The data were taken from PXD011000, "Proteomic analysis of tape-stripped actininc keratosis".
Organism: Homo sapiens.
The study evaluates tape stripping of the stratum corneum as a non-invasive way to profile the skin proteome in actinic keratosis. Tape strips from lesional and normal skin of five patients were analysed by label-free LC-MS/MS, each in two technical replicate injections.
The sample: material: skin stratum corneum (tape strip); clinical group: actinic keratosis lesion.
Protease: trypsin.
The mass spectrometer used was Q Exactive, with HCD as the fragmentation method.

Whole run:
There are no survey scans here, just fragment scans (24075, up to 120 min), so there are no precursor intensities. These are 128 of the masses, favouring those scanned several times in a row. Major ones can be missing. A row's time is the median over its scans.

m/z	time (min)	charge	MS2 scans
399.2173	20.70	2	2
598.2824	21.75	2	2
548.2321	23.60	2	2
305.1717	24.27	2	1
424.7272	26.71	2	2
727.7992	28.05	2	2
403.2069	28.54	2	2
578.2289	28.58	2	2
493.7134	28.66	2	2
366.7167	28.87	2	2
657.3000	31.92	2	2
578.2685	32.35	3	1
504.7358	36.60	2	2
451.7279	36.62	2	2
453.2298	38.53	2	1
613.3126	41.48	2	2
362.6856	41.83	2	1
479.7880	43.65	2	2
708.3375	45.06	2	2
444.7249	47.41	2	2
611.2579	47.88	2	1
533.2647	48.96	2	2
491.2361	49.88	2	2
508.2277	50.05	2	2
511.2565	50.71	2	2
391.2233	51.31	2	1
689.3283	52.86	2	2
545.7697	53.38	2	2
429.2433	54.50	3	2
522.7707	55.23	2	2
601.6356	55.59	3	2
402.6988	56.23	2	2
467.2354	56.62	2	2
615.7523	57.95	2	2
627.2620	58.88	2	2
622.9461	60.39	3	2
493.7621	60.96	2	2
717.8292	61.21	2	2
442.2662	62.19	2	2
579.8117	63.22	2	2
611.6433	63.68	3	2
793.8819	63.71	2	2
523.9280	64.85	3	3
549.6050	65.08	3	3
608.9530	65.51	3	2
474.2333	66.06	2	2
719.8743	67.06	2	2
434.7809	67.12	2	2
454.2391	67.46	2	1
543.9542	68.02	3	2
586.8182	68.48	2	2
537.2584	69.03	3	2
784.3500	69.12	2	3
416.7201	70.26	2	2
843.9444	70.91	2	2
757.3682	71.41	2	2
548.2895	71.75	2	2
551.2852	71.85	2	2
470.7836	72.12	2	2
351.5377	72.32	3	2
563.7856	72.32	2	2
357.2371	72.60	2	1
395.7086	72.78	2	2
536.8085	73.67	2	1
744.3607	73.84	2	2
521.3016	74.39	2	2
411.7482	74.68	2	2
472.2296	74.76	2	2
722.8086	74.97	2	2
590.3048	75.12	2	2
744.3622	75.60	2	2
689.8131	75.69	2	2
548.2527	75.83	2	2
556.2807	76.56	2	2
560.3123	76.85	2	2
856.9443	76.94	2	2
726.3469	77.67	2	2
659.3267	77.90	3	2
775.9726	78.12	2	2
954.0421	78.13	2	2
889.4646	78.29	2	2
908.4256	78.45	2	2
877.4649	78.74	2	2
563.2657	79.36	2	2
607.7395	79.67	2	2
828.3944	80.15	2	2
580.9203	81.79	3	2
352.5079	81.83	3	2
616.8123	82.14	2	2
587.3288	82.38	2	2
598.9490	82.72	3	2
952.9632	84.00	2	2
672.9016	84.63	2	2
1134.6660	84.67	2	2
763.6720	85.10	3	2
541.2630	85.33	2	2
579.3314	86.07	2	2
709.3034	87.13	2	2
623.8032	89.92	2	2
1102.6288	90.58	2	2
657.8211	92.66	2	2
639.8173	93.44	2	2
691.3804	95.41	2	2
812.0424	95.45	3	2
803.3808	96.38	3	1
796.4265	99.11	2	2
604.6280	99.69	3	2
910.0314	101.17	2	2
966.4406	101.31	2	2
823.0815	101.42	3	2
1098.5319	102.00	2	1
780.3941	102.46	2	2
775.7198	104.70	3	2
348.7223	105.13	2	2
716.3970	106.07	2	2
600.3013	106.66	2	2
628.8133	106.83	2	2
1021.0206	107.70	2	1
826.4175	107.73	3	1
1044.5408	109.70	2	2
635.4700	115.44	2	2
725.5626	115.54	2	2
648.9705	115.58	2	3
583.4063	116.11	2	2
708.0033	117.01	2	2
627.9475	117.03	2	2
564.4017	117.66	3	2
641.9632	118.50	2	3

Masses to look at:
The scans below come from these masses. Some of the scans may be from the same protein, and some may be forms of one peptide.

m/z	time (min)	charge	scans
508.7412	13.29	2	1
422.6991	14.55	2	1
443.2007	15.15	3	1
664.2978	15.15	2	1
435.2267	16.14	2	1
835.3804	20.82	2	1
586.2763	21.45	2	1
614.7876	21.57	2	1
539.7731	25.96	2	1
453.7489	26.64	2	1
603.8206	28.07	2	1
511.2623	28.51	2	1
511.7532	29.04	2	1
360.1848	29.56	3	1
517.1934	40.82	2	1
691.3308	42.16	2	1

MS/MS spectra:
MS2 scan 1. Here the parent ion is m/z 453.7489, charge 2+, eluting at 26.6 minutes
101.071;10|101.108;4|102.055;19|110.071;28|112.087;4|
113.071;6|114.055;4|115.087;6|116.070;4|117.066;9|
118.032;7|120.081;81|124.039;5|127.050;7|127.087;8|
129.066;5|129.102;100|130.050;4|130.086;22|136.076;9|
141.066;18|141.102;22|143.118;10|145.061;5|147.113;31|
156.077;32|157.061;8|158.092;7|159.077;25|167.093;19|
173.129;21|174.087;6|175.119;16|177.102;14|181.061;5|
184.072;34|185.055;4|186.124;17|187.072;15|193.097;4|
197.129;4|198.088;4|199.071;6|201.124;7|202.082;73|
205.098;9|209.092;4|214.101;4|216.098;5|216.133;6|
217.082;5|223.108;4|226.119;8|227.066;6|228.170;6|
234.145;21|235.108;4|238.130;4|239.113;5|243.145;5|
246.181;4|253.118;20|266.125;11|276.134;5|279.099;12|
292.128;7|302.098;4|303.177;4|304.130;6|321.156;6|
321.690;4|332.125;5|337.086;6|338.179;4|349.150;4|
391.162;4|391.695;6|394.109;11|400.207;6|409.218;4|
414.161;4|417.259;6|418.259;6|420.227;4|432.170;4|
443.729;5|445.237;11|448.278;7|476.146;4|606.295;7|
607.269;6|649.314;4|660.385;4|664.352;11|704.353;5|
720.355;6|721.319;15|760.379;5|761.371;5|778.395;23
Assignment: KNTDTLSK
Certainty: fair, 65%
Source protein: Filaggrin (FLG, P20930), if the peptide is right
Identified fragments:
ion	m/z
a1	101.11
y1-H2O	129.10
y1-NH3	130.09
y1	147.11
y2-H2O	216.13
b2-NH3	226.12
y2	234.15
b2	243.15
p-NH3++	445.24
y4	448.28
y6	664.35
b7	760.38
y7-NH3	761.37
y7	778.40

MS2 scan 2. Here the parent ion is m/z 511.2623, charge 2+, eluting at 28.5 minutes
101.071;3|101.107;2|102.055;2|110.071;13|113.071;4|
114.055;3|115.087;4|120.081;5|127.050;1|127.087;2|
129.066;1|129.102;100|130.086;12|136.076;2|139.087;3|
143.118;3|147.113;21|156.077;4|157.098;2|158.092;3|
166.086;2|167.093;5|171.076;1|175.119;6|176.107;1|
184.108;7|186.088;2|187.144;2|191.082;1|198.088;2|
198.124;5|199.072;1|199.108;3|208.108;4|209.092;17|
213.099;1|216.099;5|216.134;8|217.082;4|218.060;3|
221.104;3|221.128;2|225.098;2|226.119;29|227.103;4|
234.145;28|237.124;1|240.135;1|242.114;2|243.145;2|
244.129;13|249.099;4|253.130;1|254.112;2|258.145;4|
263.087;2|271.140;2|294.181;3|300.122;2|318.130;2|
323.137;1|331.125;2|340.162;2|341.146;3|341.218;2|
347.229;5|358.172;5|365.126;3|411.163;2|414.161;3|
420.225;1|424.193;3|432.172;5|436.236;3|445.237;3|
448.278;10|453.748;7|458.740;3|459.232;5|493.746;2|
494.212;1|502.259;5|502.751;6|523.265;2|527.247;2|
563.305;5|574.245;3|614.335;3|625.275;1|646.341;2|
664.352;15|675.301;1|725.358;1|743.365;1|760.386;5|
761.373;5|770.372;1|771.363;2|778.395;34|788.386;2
Assignment: DKNTDTLSK
Certainty: firm, 99%
Source protein: Filaggrin (FLG, P20930)
Identified fragments:
ion	m/z
immonium K	101.11
y1-H2O	129.10
y1-NH3	130.09
y1	147.11
internal NT-H2O	198.09
internal TD-H2O	199.07
internal NT	216.10
a2	216.13
internal TD	217.08
b2-H2O	226.12
b2-NH3	227.10
y2	234.15
internal KN	243.15
b2	244.13
internal TDT	318.13
internal NTD	331.13
b3-H2O	340.16
b3-NH3	341.15
y3	347.23
b3	358.17
internal NTDT	432.17
y8-NH3++	445.24
y4	448.28
y8++	453.75
p-H2O++	502.26
p-NH3++	502.75
y5	563.31
b5	574.25
y6-H2O	646.34
y6	664.35
b6	675.30
y7-H2O	760.39
y7-NH3	761.37
b7-H2O	770.37
y7	778.40
b7	788.39

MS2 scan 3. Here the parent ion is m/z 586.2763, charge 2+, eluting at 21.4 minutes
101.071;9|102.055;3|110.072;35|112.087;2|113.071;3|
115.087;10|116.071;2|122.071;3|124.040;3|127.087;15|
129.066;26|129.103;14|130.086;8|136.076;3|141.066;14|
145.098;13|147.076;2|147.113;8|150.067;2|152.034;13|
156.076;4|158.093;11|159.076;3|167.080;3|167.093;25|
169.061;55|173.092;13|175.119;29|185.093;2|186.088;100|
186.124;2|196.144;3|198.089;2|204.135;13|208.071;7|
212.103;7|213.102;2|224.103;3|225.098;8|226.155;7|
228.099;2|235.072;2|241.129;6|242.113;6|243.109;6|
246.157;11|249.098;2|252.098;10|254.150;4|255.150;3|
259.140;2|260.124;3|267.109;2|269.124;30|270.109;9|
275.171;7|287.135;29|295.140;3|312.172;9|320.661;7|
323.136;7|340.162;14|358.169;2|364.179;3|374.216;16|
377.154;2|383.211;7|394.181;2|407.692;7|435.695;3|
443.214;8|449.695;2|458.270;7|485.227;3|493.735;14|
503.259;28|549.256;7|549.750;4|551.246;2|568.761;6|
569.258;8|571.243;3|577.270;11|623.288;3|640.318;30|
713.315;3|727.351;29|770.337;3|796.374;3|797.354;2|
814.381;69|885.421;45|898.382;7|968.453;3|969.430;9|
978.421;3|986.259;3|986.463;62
Assignment: GQTASSHEQAR
Certainty: firm, 99%
Source protein: Filaggrin (FLG, P20930)
Identified fragments:
ion	m/z
immonium Q	101.07
immonium E	102.06
immonium H	110.07
immonium R-NH3	112.09
internal AS-H2O	141.07
internal TA-CO	145.10
a2	158.09
internal AS	159.08
b2-NH3	169.06
internal TA	173.09
y1	175.12
b2	186.09
internal SH	225.10
internal TAS-H2O	242.11
y2	246.16
internal HE-H2O	249.10
a3	259.14
internal TAS	260.12
internal HE	267.11
b3-H2O	269.12
b3-NH3	270.11
b3	287.14
y5++	320.66
b4-H2O	340.16
b4	358.17
y6++	364.18
y3	374.22
y7++	407.69
y8++	443.21
y9-NH3++	485.23
y9++	493.74
y4	503.26
y10-NH3++	549.26
p-H2O++	577.27
y5-NH3	623.29
y5	640.32
y6	727.35
y7-H2O	796.37
y7-NH3	797.35
y7	814.38
y8	885.42
y9-H2O	968.45
y9-NH3	969.43
y9	986.46

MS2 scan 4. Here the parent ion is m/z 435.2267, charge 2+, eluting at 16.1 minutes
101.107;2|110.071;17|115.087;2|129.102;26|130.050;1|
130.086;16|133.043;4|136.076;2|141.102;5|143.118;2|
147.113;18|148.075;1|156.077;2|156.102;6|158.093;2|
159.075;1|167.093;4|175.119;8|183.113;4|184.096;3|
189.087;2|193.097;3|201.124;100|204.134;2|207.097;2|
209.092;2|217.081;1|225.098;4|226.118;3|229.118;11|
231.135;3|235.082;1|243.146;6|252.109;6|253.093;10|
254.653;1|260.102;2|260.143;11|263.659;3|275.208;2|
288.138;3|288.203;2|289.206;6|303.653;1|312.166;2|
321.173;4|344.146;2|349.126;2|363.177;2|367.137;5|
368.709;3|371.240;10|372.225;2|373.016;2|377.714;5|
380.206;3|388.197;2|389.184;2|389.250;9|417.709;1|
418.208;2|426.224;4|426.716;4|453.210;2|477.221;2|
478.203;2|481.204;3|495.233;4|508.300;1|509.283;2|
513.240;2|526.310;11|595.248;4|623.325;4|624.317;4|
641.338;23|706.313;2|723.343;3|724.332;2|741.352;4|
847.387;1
Assignment: DIDHNKK
Certainty: firm, 99%
Source protein: Filaggrin (FLG, P20930)
Identified fragments:
ion	m/z
immonium K	101.11
immonium H	110.07
y1-H2O	129.10
y1-NH3	130.09
y1	147.11
a2	201.12
internal DH-CO	225.10
b2	229.12
internal NK	243.15
internal HN	252.11
internal DH	253.09
y4++	263.66
y2	275.21
y5-H2O++	312.17
y5++	321.17
b3	344.15
internal DHN	367.14
y6-H2O++	368.71
y3-H2O	371.24
y3-NH3	372.23
y6++	377.71
internal HNK	380.21
y3	389.25
p-H2O++	426.22
p-NH3++	426.72
a4	453.21
b4	481.20
internal DHNK	495.23
y4-H2O	508.30
y4-NH3	509.28
y4	526.31
b5	595.25
y5-H2O	623.33
y5	641.34
b6-NH3	706.31
b6	723.34

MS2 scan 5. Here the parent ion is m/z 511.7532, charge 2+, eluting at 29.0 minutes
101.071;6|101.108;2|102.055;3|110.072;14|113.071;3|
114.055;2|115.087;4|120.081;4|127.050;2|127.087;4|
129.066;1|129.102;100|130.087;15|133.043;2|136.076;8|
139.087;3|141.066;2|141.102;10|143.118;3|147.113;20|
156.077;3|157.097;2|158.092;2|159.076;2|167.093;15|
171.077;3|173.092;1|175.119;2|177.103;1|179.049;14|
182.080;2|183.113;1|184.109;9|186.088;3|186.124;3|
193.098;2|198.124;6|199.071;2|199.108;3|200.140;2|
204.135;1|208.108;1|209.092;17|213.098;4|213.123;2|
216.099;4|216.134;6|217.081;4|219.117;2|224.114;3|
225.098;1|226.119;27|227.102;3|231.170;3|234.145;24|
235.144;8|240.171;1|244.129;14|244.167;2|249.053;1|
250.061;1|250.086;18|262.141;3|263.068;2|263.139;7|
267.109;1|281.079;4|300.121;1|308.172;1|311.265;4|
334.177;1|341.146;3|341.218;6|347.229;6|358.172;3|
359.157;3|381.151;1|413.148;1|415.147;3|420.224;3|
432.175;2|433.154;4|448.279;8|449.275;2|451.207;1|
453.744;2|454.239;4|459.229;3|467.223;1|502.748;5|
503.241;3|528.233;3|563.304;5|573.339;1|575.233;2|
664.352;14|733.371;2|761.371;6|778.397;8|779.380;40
Compared with scan 2, the neutral mass is about 0.98 Da heavier. The peaks in common include that scan's b2, y1, y2, y3, y4, y5 and y6. Moved by the same mass, divided by the ion's charge: scan 2's b3 to 359.16, b5 to 575.23, y7 to 779.38, y8++ to 454.24.
Assignment: DKN[Deamidated]TDTLSK
Certainty: firm, 99%
Source protein: Filaggrin (FLG, P20930)
Identified fragments:
ion	m/z
immonium K	101.11
y1-H2O	129.10
y1-NH3	130.09
y1	147.11
a2	216.13
b2-H2O	226.12
b2-NH3	227.10
y2	234.15
b2	244.13
b3-H2O	341.15
y3	347.23
b3	359.16
internal N[Deamidated]TDT	433.15
y4	448.28
y8++	454.24
p-H2O++	502.75
p-NH3++	503.24
y5	563.30
b5	575.23
y6	664.35
y7-H2O	761.37
y7	779.38

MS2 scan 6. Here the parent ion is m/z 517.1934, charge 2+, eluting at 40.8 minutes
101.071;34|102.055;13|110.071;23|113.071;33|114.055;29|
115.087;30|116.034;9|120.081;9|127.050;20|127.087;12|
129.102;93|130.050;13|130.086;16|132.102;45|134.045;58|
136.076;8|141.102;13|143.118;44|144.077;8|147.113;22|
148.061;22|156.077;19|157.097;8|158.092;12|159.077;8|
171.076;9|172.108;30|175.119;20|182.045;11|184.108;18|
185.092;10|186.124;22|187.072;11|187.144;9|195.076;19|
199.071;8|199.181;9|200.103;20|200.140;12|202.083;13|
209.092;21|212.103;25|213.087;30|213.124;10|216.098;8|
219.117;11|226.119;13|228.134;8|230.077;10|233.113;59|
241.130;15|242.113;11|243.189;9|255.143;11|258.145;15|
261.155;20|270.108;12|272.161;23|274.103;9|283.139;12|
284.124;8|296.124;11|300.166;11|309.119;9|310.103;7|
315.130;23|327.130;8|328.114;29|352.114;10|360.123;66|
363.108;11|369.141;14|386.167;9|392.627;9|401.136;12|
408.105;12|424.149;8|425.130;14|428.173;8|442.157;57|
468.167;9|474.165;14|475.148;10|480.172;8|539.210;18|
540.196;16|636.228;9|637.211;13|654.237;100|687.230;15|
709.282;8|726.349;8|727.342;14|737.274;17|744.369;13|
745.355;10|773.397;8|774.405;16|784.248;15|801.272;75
Assignment: NPDDPDM[Oxidation]VD
Certainty: firm, 99%
Source protein: Filaggrin (FLG, P20930)
Identified fragments:
ion	m/z
y1-H2O	116.03
y1	134.05
a2	184.11
b2-NH3	195.08
b2	212.10
y2	233.11
b3-H2O	309.12
b3-NH3	310.10
b3	327.13
internal PDD	328.11
internal PDM[Oxidation]	360.12
b4-H2O	424.15
b4-NH3	425.13
b4	442.16
internal DPDM[Oxidation]	475.15
b5	539.21
internal PDDPD	540.20
b6-H2O	636.23
b6-NH3	637.21
b6	654.24
internal PDDPDM[Oxidation]	687.23
b7-CH4SO	737.27
b7-NH3	784.25
b7	801.27

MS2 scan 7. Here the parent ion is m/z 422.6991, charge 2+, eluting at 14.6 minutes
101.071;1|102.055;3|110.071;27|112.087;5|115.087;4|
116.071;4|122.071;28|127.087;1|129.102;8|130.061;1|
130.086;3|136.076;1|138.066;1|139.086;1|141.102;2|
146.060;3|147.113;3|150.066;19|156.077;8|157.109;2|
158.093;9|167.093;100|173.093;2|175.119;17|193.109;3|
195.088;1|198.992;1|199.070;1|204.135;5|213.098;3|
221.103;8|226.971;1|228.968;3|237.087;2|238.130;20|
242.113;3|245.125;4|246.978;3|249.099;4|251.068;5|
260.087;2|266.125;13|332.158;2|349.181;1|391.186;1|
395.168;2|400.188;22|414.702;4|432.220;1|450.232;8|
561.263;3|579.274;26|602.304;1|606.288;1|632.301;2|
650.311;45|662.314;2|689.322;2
Assignment: [Carbamidomethyl]-HAETSSR
Certainty: tentative, 55%
Alternative assignments: H[Carbamidomethyl]AETSSR, speculative, 35%
Source protein: Filaggrin (FLG, P20930)
Identified fragments (first sequence):
ion	m/z
immonium E	102.06
immonium H	110.07
immonium R-NH3	112.09
y1-H2O	157.11
y1-NH3	158.09
a1	167.09
y1	175.12
b1	195.09
a2	238.13
y2-NH3	245.13
b2	266.13
y3-NH3	332.16
y3	349.18
b3	395.17
y4-H2O	432.22
y4	450.23
y5-H2O	561.26
y5	579.27
y6-H2O	632.30
y6	650.31

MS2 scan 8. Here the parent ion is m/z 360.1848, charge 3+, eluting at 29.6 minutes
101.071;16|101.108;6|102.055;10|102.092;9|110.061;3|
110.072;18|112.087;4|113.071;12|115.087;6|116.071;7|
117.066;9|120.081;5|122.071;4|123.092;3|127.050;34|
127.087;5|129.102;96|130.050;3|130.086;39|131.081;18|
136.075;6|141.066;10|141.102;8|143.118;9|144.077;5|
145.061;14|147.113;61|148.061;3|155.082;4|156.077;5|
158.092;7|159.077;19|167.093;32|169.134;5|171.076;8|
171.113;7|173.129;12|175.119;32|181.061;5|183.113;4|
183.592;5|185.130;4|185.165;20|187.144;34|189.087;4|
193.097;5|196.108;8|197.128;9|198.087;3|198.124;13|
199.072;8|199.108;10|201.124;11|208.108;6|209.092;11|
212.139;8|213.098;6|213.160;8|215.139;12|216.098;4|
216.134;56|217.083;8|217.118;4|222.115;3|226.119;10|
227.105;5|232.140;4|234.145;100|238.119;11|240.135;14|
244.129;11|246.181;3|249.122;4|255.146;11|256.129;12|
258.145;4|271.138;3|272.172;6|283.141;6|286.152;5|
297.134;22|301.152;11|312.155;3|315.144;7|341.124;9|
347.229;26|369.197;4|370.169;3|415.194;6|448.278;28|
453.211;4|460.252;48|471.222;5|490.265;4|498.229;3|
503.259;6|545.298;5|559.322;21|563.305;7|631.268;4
Compared with scan 2, the neutral mass is about 57.02 Da heavier. The peaks in common include that scan's y1, y2, y3, y4 and y5. Shifted by that mass: that scan's b2 to 301.15, b3 to 415.19, b5 to 631.27.
Assignment: [Carbamidomethyl]-DKNTDTLSK
Certainty: fair, 65%
Source protein: Filaggrin (FLG, P20930), if the peptide is right
Identified fragments:
ion	m/z
immonium K	101.11
y1-H2O	129.10
y1-NH3	130.09
a1	145.06
y1	147.11
y2-H2O	216.13
y2-NH3	217.12
y2	234.15
b2-H2O	283.14
b2	301.15
y3	347.23
b3	415.19
y4	448.28
b4-H2O	498.23
y5-H2O	545.30
y5	563.31
b5	631.27

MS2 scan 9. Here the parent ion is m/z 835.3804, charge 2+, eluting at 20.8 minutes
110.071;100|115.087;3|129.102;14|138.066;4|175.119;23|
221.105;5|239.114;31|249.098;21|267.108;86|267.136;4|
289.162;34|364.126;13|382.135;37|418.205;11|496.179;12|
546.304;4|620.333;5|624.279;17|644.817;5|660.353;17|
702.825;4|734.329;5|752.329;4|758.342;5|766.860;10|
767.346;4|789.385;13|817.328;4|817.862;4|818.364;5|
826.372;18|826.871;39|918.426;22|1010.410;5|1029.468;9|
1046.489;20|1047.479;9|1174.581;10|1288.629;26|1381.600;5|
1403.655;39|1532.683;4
Assignment: HEDNKQEENKENR
Certainty: firm, 99%
Source protein: Filaggrin (FLG, P20930)
Identified fragments:
ion	m/z
immonium H	110.07
y1	175.12
a2	239.11
b2-H2O	249.10
b2	267.11
y2	289.16
b3-H2O	364.13
b3	382.14
y3	418.21
b4	496.18
y4	546.30
b5	624.28
y10++	644.82
y5	660.35
b6-H2O	734.33
b6	752.33
y12-NH3++	758.34
y12++	766.86
y6	789.39
p-H2O++	826.37
p-NH3++	826.87
y7	918.43
b8	1010.41
y8-NH3	1029.47
y8	1046.49
y9	1174.58
y10	1288.63
b11	1381.60
y11	1403.66
y12	1532.68

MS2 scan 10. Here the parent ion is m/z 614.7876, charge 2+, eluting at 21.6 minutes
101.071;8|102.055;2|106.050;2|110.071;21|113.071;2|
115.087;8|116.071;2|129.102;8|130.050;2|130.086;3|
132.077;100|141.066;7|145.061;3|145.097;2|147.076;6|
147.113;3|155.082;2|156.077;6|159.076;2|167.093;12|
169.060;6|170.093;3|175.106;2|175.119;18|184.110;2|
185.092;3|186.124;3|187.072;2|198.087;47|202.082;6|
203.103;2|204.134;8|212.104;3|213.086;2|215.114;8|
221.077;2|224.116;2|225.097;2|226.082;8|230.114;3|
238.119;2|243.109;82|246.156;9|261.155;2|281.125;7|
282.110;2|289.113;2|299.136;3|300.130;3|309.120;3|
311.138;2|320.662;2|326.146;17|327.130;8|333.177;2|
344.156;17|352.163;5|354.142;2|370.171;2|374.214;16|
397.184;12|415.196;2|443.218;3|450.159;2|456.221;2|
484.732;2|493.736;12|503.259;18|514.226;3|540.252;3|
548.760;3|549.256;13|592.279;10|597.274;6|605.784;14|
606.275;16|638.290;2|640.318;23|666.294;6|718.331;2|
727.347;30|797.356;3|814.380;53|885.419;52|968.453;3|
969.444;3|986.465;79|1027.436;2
Relative to scan 3, the neutral mass is about 57.02 Da heavier. Recurring here: that scan's y4, y5, y5++, y6, y7, y8, y9 and y9++. Shifted by that mass: scan 3's b2 to 243.11, b3 to 344.16, b4 to 415.20.
Assignment: [Carbamidomethyl]-GQTASSHEQAR
Certainty: tentative, 50%
Source protein: Filaggrin (FLG, P20930), if the peptide is right
Identified fragments:
ion	m/z
immonium Q	101.07
immonium E	102.06
immonium H	110.07
internal AS-H2O	141.07
internal AS	159.08
y1	175.12
internal QT-H2O	212.10
a2	215.11
b2-H2O	225.10
b2-NH3	226.08
internal QT	230.11
b2	243.11
y2	246.16
y5++	320.66
b3-H2O	326.15
b3-NH3	327.13
b3	344.16
internal SHE	354.14
y3	374.21
b4-H2O	397.18
b4	415.20
y9-H2O++	484.73
y9++	493.74
y4	503.26
y10-H2O++	548.76
y10-NH3++	549.26
p-H2O++	605.78
p-NH3++	606.28
y5	640.32
y6	727.35
y7-NH3	797.36
y7	814.38
y8	885.42
y9-H2O	968.45
y9-NH3	969.44
y9	986.47

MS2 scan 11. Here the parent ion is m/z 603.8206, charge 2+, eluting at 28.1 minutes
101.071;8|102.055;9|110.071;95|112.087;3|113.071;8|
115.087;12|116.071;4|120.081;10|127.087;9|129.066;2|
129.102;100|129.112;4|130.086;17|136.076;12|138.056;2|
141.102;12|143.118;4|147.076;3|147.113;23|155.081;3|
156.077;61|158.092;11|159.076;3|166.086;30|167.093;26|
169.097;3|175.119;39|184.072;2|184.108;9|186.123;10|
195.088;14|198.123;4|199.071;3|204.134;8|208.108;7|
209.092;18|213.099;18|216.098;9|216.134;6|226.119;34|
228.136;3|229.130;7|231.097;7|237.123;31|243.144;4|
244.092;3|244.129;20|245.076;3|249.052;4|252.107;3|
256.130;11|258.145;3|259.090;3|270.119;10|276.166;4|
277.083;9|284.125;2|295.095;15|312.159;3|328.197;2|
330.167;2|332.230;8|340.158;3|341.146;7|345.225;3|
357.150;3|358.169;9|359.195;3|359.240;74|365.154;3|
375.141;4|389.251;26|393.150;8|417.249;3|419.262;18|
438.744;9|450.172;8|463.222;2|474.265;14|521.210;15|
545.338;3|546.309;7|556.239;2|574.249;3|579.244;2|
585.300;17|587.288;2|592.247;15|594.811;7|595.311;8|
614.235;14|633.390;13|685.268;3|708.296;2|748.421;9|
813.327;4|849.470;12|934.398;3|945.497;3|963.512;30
Against scan 2, the neutral mass is about 185.12 Da heavier. The peaks in common include that scan's b2, b3, b5 and y1. Shifted by that mass: scan 2's y2 to 419.26 (y3 here), y4 to 633.39 (y5 here), y5 to 748.42 (y6 here), y6 to 849.47 (y7 here), y7 to 963.51 (y8 here).
Assignment: DKNTDTLSK[Carbamidomethyl]K
Certainty: fair, 75%
Source protein: Filaggrin (FLG, P20930), if the peptide is right
Identified fragments:
ion	m/z
y1-H2O	129.10
y1-NH3	130.09
y1	147.11
a2	216.13
b2-H2O	226.12
b2	244.13
internal DTL	330.17
y2	332.23
b3-H2O	340.16
b3-NH3	341.15
b3	358.17
y3	419.26
y9++	546.31
b5-H2O	556.24
b5	574.25
p-H2O++	594.81
p-NH3++	595.31
y5	633.39
y6	748.42
y7	849.47
y8-H2O	945.50
y8	963.51

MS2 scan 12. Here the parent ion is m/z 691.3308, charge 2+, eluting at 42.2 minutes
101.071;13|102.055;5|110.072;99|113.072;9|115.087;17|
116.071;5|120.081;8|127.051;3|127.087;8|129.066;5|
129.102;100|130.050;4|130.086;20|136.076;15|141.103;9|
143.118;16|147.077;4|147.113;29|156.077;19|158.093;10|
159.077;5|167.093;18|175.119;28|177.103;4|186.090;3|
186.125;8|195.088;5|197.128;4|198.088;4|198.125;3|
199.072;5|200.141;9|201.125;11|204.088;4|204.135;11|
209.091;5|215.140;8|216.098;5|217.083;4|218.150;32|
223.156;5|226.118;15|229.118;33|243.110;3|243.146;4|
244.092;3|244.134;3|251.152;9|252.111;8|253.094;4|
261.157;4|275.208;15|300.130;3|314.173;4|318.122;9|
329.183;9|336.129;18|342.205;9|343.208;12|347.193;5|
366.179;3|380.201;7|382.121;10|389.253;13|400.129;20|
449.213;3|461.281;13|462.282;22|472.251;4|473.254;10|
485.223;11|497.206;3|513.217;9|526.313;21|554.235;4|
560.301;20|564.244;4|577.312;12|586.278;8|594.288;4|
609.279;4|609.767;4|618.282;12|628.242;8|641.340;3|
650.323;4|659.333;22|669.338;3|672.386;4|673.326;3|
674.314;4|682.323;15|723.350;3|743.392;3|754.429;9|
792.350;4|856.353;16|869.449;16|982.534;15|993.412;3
Against scan 4, this peptide measures about 512.21 Da heavier. Recurring here: scan 4's y1, y2, y3, y4 and y5. Moved by the same mass: scan 4's b3 to 856.35 (b7 here), b4 to 993.41 (b8 here).
Assignment: M[Oxidation]DHLDIDHNKK
Certainty: firm, 99%
Source protein: Filaggrin (FLG, P20930)
Identified fragments:
ion	m/z
immonium H	110.07
y1-H2O	129.10
y1-NH3	130.09
y1	147.11
b2-CH4SO	199.07
y2	275.21
b3-CH4SO	336.13
internal LDI	342.21
internal DHL	366.18
b3-H2O	382.12
y3	389.25
b3	400.13
b4-CH4SO	449.21
a4	485.22
b8++	497.21
b4	513.22
y4	526.31
b9++	554.24
y9++	560.30
b5-CH4SO	564.24
b10-H2O++	609.28
b10-NH3++	609.77
b10++	618.28
b5	628.24
y5	641.34
p-CH4SO++	659.33
p-H2O++	682.32
y6	754.43
b7-CH4SO	792.35
b7	856.35
y7	869.45
y8	982.53
b8	993.41

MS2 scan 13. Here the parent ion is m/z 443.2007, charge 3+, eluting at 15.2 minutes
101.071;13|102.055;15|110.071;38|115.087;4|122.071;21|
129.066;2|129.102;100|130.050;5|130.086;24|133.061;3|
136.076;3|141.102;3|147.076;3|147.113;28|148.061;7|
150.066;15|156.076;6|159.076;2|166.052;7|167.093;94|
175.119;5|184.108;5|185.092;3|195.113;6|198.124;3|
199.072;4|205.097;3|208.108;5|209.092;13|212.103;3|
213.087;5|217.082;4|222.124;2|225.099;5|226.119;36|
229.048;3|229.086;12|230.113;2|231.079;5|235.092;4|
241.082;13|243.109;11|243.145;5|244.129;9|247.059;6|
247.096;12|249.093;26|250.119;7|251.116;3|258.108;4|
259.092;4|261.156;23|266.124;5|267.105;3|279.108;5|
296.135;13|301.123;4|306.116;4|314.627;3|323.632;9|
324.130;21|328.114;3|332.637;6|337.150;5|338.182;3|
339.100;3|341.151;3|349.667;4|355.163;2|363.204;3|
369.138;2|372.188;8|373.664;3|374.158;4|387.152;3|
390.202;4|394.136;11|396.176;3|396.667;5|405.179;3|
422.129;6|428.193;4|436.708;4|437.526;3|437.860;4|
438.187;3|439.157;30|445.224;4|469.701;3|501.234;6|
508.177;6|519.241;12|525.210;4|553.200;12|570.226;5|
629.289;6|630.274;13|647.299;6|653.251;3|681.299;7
Assignment: [Carbamidomethyl]-HEDNKQEENK
Certainty: tentative, 60%
Alternative assignments: H[Carbamidomethyl]EDNKQEENK, speculative, 10%
Source protein: Filaggrin (FLG, P20930), if the peptide is right
Identified fragments (first sequence):
ion	m/z
immonium Q	101.07
immonium E	102.06
immonium H	110.07
y1-H2O	129.10
y1-NH3	130.09
y1	147.11
a1	167.09
internal QE-CO	230.11
internal EE-H2O	241.08
y2-H2O	243.15
y2-NH3	244.13
y4-H2O++	251.12
internal QE	258.11
internal EE	259.09
y2	261.16
a2	296.14
b2-H2O	306.12
b2	324.13
b5-NH3++	332.64
b5++	341.15
internal QEE-H2O	369.14
y3-H2O	372.19
internal QEE	387.15
y3	390.20
b6-H2O++	396.18
b6-NH3++	396.67
b6++	405.18
y7-NH3++	436.71
p-NH3+++	437.53
p-NH3+++ 13C	437.86
b3	439.16
y7++	445.22
b7++	469.70
y4-H2O	501.23
y4	519.24
b4	553.20
y5-H2O	629.29
y5-NH3	630.27
y5	647.30
b5	681.30

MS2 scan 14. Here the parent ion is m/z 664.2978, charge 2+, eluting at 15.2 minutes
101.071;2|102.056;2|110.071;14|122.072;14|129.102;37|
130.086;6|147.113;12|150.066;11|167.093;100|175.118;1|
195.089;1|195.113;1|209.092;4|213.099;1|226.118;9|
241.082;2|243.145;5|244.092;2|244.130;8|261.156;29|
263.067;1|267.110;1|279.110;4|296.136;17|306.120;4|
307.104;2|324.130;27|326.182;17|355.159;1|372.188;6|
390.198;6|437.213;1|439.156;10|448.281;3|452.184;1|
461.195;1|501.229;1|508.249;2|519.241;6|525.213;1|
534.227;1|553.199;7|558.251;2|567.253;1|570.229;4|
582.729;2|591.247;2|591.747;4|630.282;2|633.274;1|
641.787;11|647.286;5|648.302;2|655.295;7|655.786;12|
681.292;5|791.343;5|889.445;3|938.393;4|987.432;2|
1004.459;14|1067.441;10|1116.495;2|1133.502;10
Assignment: [Carbamidomethyl]-HEDNKQEENK
Certainty: fair, 65%
Alternative assignments: H[Carbamidomethyl]EDNKQEENK, speculative, 25%
Source protein: Filaggrin (FLG, P20930)
Identified fragments (first sequence):
ion	m/z
immonium Q	101.07
immonium E	102.06
immonium H	110.07
y1-H2O	129.10
y1-NH3	130.09
y1	147.11
a1	167.09
b1	195.09
y2-H2O	243.15
internal EN	244.09
y2-NH3	244.13
y2	261.16
a2	296.14
b2-H2O	306.12
b2	324.13
y3-H2O	372.19
y3	390.20
b3	439.16
b7-NH3++	461.20
y4-H2O	501.23
y4	519.24
b8-H2O++	525.21
b8++	534.23
b4	553.20
y9-H2O++	558.25
y9++	567.25
b9-NH3++	582.73
b9++	591.25
y5-NH3	630.28
p-H2O++	655.30
p-NH3++	655.79
b5	681.29
b6-H2O	791.34
y7	889.45
b7	938.39
y8-NH3	987.43
y8	1004.46
b8	1067.44
y9-NH3	1116.50
y9	1133.50

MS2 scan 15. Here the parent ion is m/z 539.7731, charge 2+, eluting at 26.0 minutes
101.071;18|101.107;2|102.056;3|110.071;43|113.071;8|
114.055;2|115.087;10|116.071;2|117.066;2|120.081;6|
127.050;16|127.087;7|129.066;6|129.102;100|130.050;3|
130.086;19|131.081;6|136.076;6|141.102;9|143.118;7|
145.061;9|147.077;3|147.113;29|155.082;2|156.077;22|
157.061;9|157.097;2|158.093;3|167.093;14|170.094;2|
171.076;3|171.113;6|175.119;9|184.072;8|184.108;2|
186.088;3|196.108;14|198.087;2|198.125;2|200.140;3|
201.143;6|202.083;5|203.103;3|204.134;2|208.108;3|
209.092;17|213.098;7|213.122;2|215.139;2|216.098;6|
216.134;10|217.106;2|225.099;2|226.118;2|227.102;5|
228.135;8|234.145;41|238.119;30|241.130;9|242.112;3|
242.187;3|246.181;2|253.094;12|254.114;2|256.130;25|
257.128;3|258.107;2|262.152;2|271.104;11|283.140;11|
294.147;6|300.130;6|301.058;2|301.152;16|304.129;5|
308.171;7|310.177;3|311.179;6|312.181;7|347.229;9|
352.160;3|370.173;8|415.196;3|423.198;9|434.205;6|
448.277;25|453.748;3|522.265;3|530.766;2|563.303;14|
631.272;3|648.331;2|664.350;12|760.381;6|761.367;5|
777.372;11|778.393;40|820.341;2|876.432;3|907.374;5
Relative to scan 2, this peptide measures about 57.02 Da heavier. Recurring here: scan 2's y1, y2, y3, y4, y5, y6, y7 and y8++. Shifted by that mass: scan 2's b2 to 301.15, b3 to 415.20, b5 to 631.27.
Assignment: [Carbamidomethyl]-DKNTDTLSK
Certainty: good, 85%
Source protein: Filaggrin (FLG, P20930)
Identified fragments:
ion	m/z
immonium K	101.11
y1-H2O	129.10
y1-NH3	130.09
a1	145.06
y1	147.11
y2-H2O	216.13
y2	234.15
b2-H2O	283.14
b2	301.15
y3	347.23
b3	415.20
y4	448.28
y8++	453.75
p-H2O++	530.77
y5	563.30
b5	631.27
y6	664.35
y7-H2O	760.38
y7-NH3	761.37
y7	778.39

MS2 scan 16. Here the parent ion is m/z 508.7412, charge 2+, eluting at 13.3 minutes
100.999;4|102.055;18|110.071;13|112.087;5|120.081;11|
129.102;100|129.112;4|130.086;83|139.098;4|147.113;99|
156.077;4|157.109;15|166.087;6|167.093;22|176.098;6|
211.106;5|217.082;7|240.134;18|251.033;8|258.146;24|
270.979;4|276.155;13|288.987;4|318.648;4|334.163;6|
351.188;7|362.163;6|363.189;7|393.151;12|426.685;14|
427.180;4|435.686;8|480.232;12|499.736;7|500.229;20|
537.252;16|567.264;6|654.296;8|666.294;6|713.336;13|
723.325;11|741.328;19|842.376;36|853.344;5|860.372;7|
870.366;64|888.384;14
Assignment: RH[Carbamidomethyl]ESSSEK
Certainty: tentative, 40%
Alternative assignments: [Carbamidomethyl]-RHESSSEK, speculative, 35%
Source protein: Filaggrin (FLG, P20930), if the peptide is right
Identified fragments (first sequence):
ion	m/z
immonium E	102.06
immonium H	110.07
immonium R-NH3	112.09
y1-H2O	129.10
a1	129.11
y1-NH3	130.09
y1	147.11
internal ES	217.08
y2-H2O	258.15
y2	276.16
b5-H2O++	318.65
b2-NH3	334.16
b2	351.19
b6-H2O++	362.16
y3	363.19
b7-H2O++	426.69
b7-NH3++	427.18
b7++	435.69
b3	480.23
p-H2O++	499.74
p-NH3++	500.23
y5	537.25
b4	567.26
b5	654.30
y6	666.29
a6	713.34
b6-H2O	723.33
b6	741.33
a7	842.38
b7-NH3	853.34
y7	860.37
b7	870.37

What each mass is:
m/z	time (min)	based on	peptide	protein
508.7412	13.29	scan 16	RH[Carbamidomethyl]ESSSEK (only a guess)	FLG, if the peptide is right
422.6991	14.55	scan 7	[Carbamidomethyl]-HAETSSR (site uncertain)	FLG
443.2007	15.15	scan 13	[Carbamidomethyl]-HEDNKQEENK (uncertain)	FLG, if the peptide is right
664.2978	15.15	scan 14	[Carbamidomethyl]-HEDNKQEENK (site uncertain)	FLG
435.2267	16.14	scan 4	DIDHNKK	FLG
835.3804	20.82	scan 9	HEDNKQEENKENR	FLG
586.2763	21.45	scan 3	GQTASSHEQAR	FLG
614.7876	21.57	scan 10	[Carbamidomethyl]-GQTASSHEQAR (uncertain)	FLG, if the peptide is right
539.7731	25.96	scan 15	[Carbamidomethyl]-DKNTDTLSK	FLG
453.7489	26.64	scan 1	KNTDTLSK (uncertain)	FLG, if the peptide is right
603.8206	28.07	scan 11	DKNTDTLSK[Carbamidomethyl]K (uncertain)	FLG, if the peptide is right
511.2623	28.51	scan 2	DKNTDTLSK	FLG
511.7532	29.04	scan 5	DKN[Deamidated]TDTLSK	FLG
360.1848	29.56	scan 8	[Carbamidomethyl]-DKNTDTLSK (uncertain)	FLG, if the peptide is right
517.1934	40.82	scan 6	NPDDPDM[Oxidation]VD	FLG
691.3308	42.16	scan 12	M[Oxidation]DHLDIDHNKK	FLG

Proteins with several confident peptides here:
- Scans 2, 3, 4, 5, 6, 7, 9, 12, 14 and 15: 8 peptides of Filaggrin (FLG, P20930). These scans cover residues 22-30, 47-55, 58-68, 110-122 and 360-377 of its 4061 residues. Scans 1, 8, 10, 11, 13 and 16 may belong here too.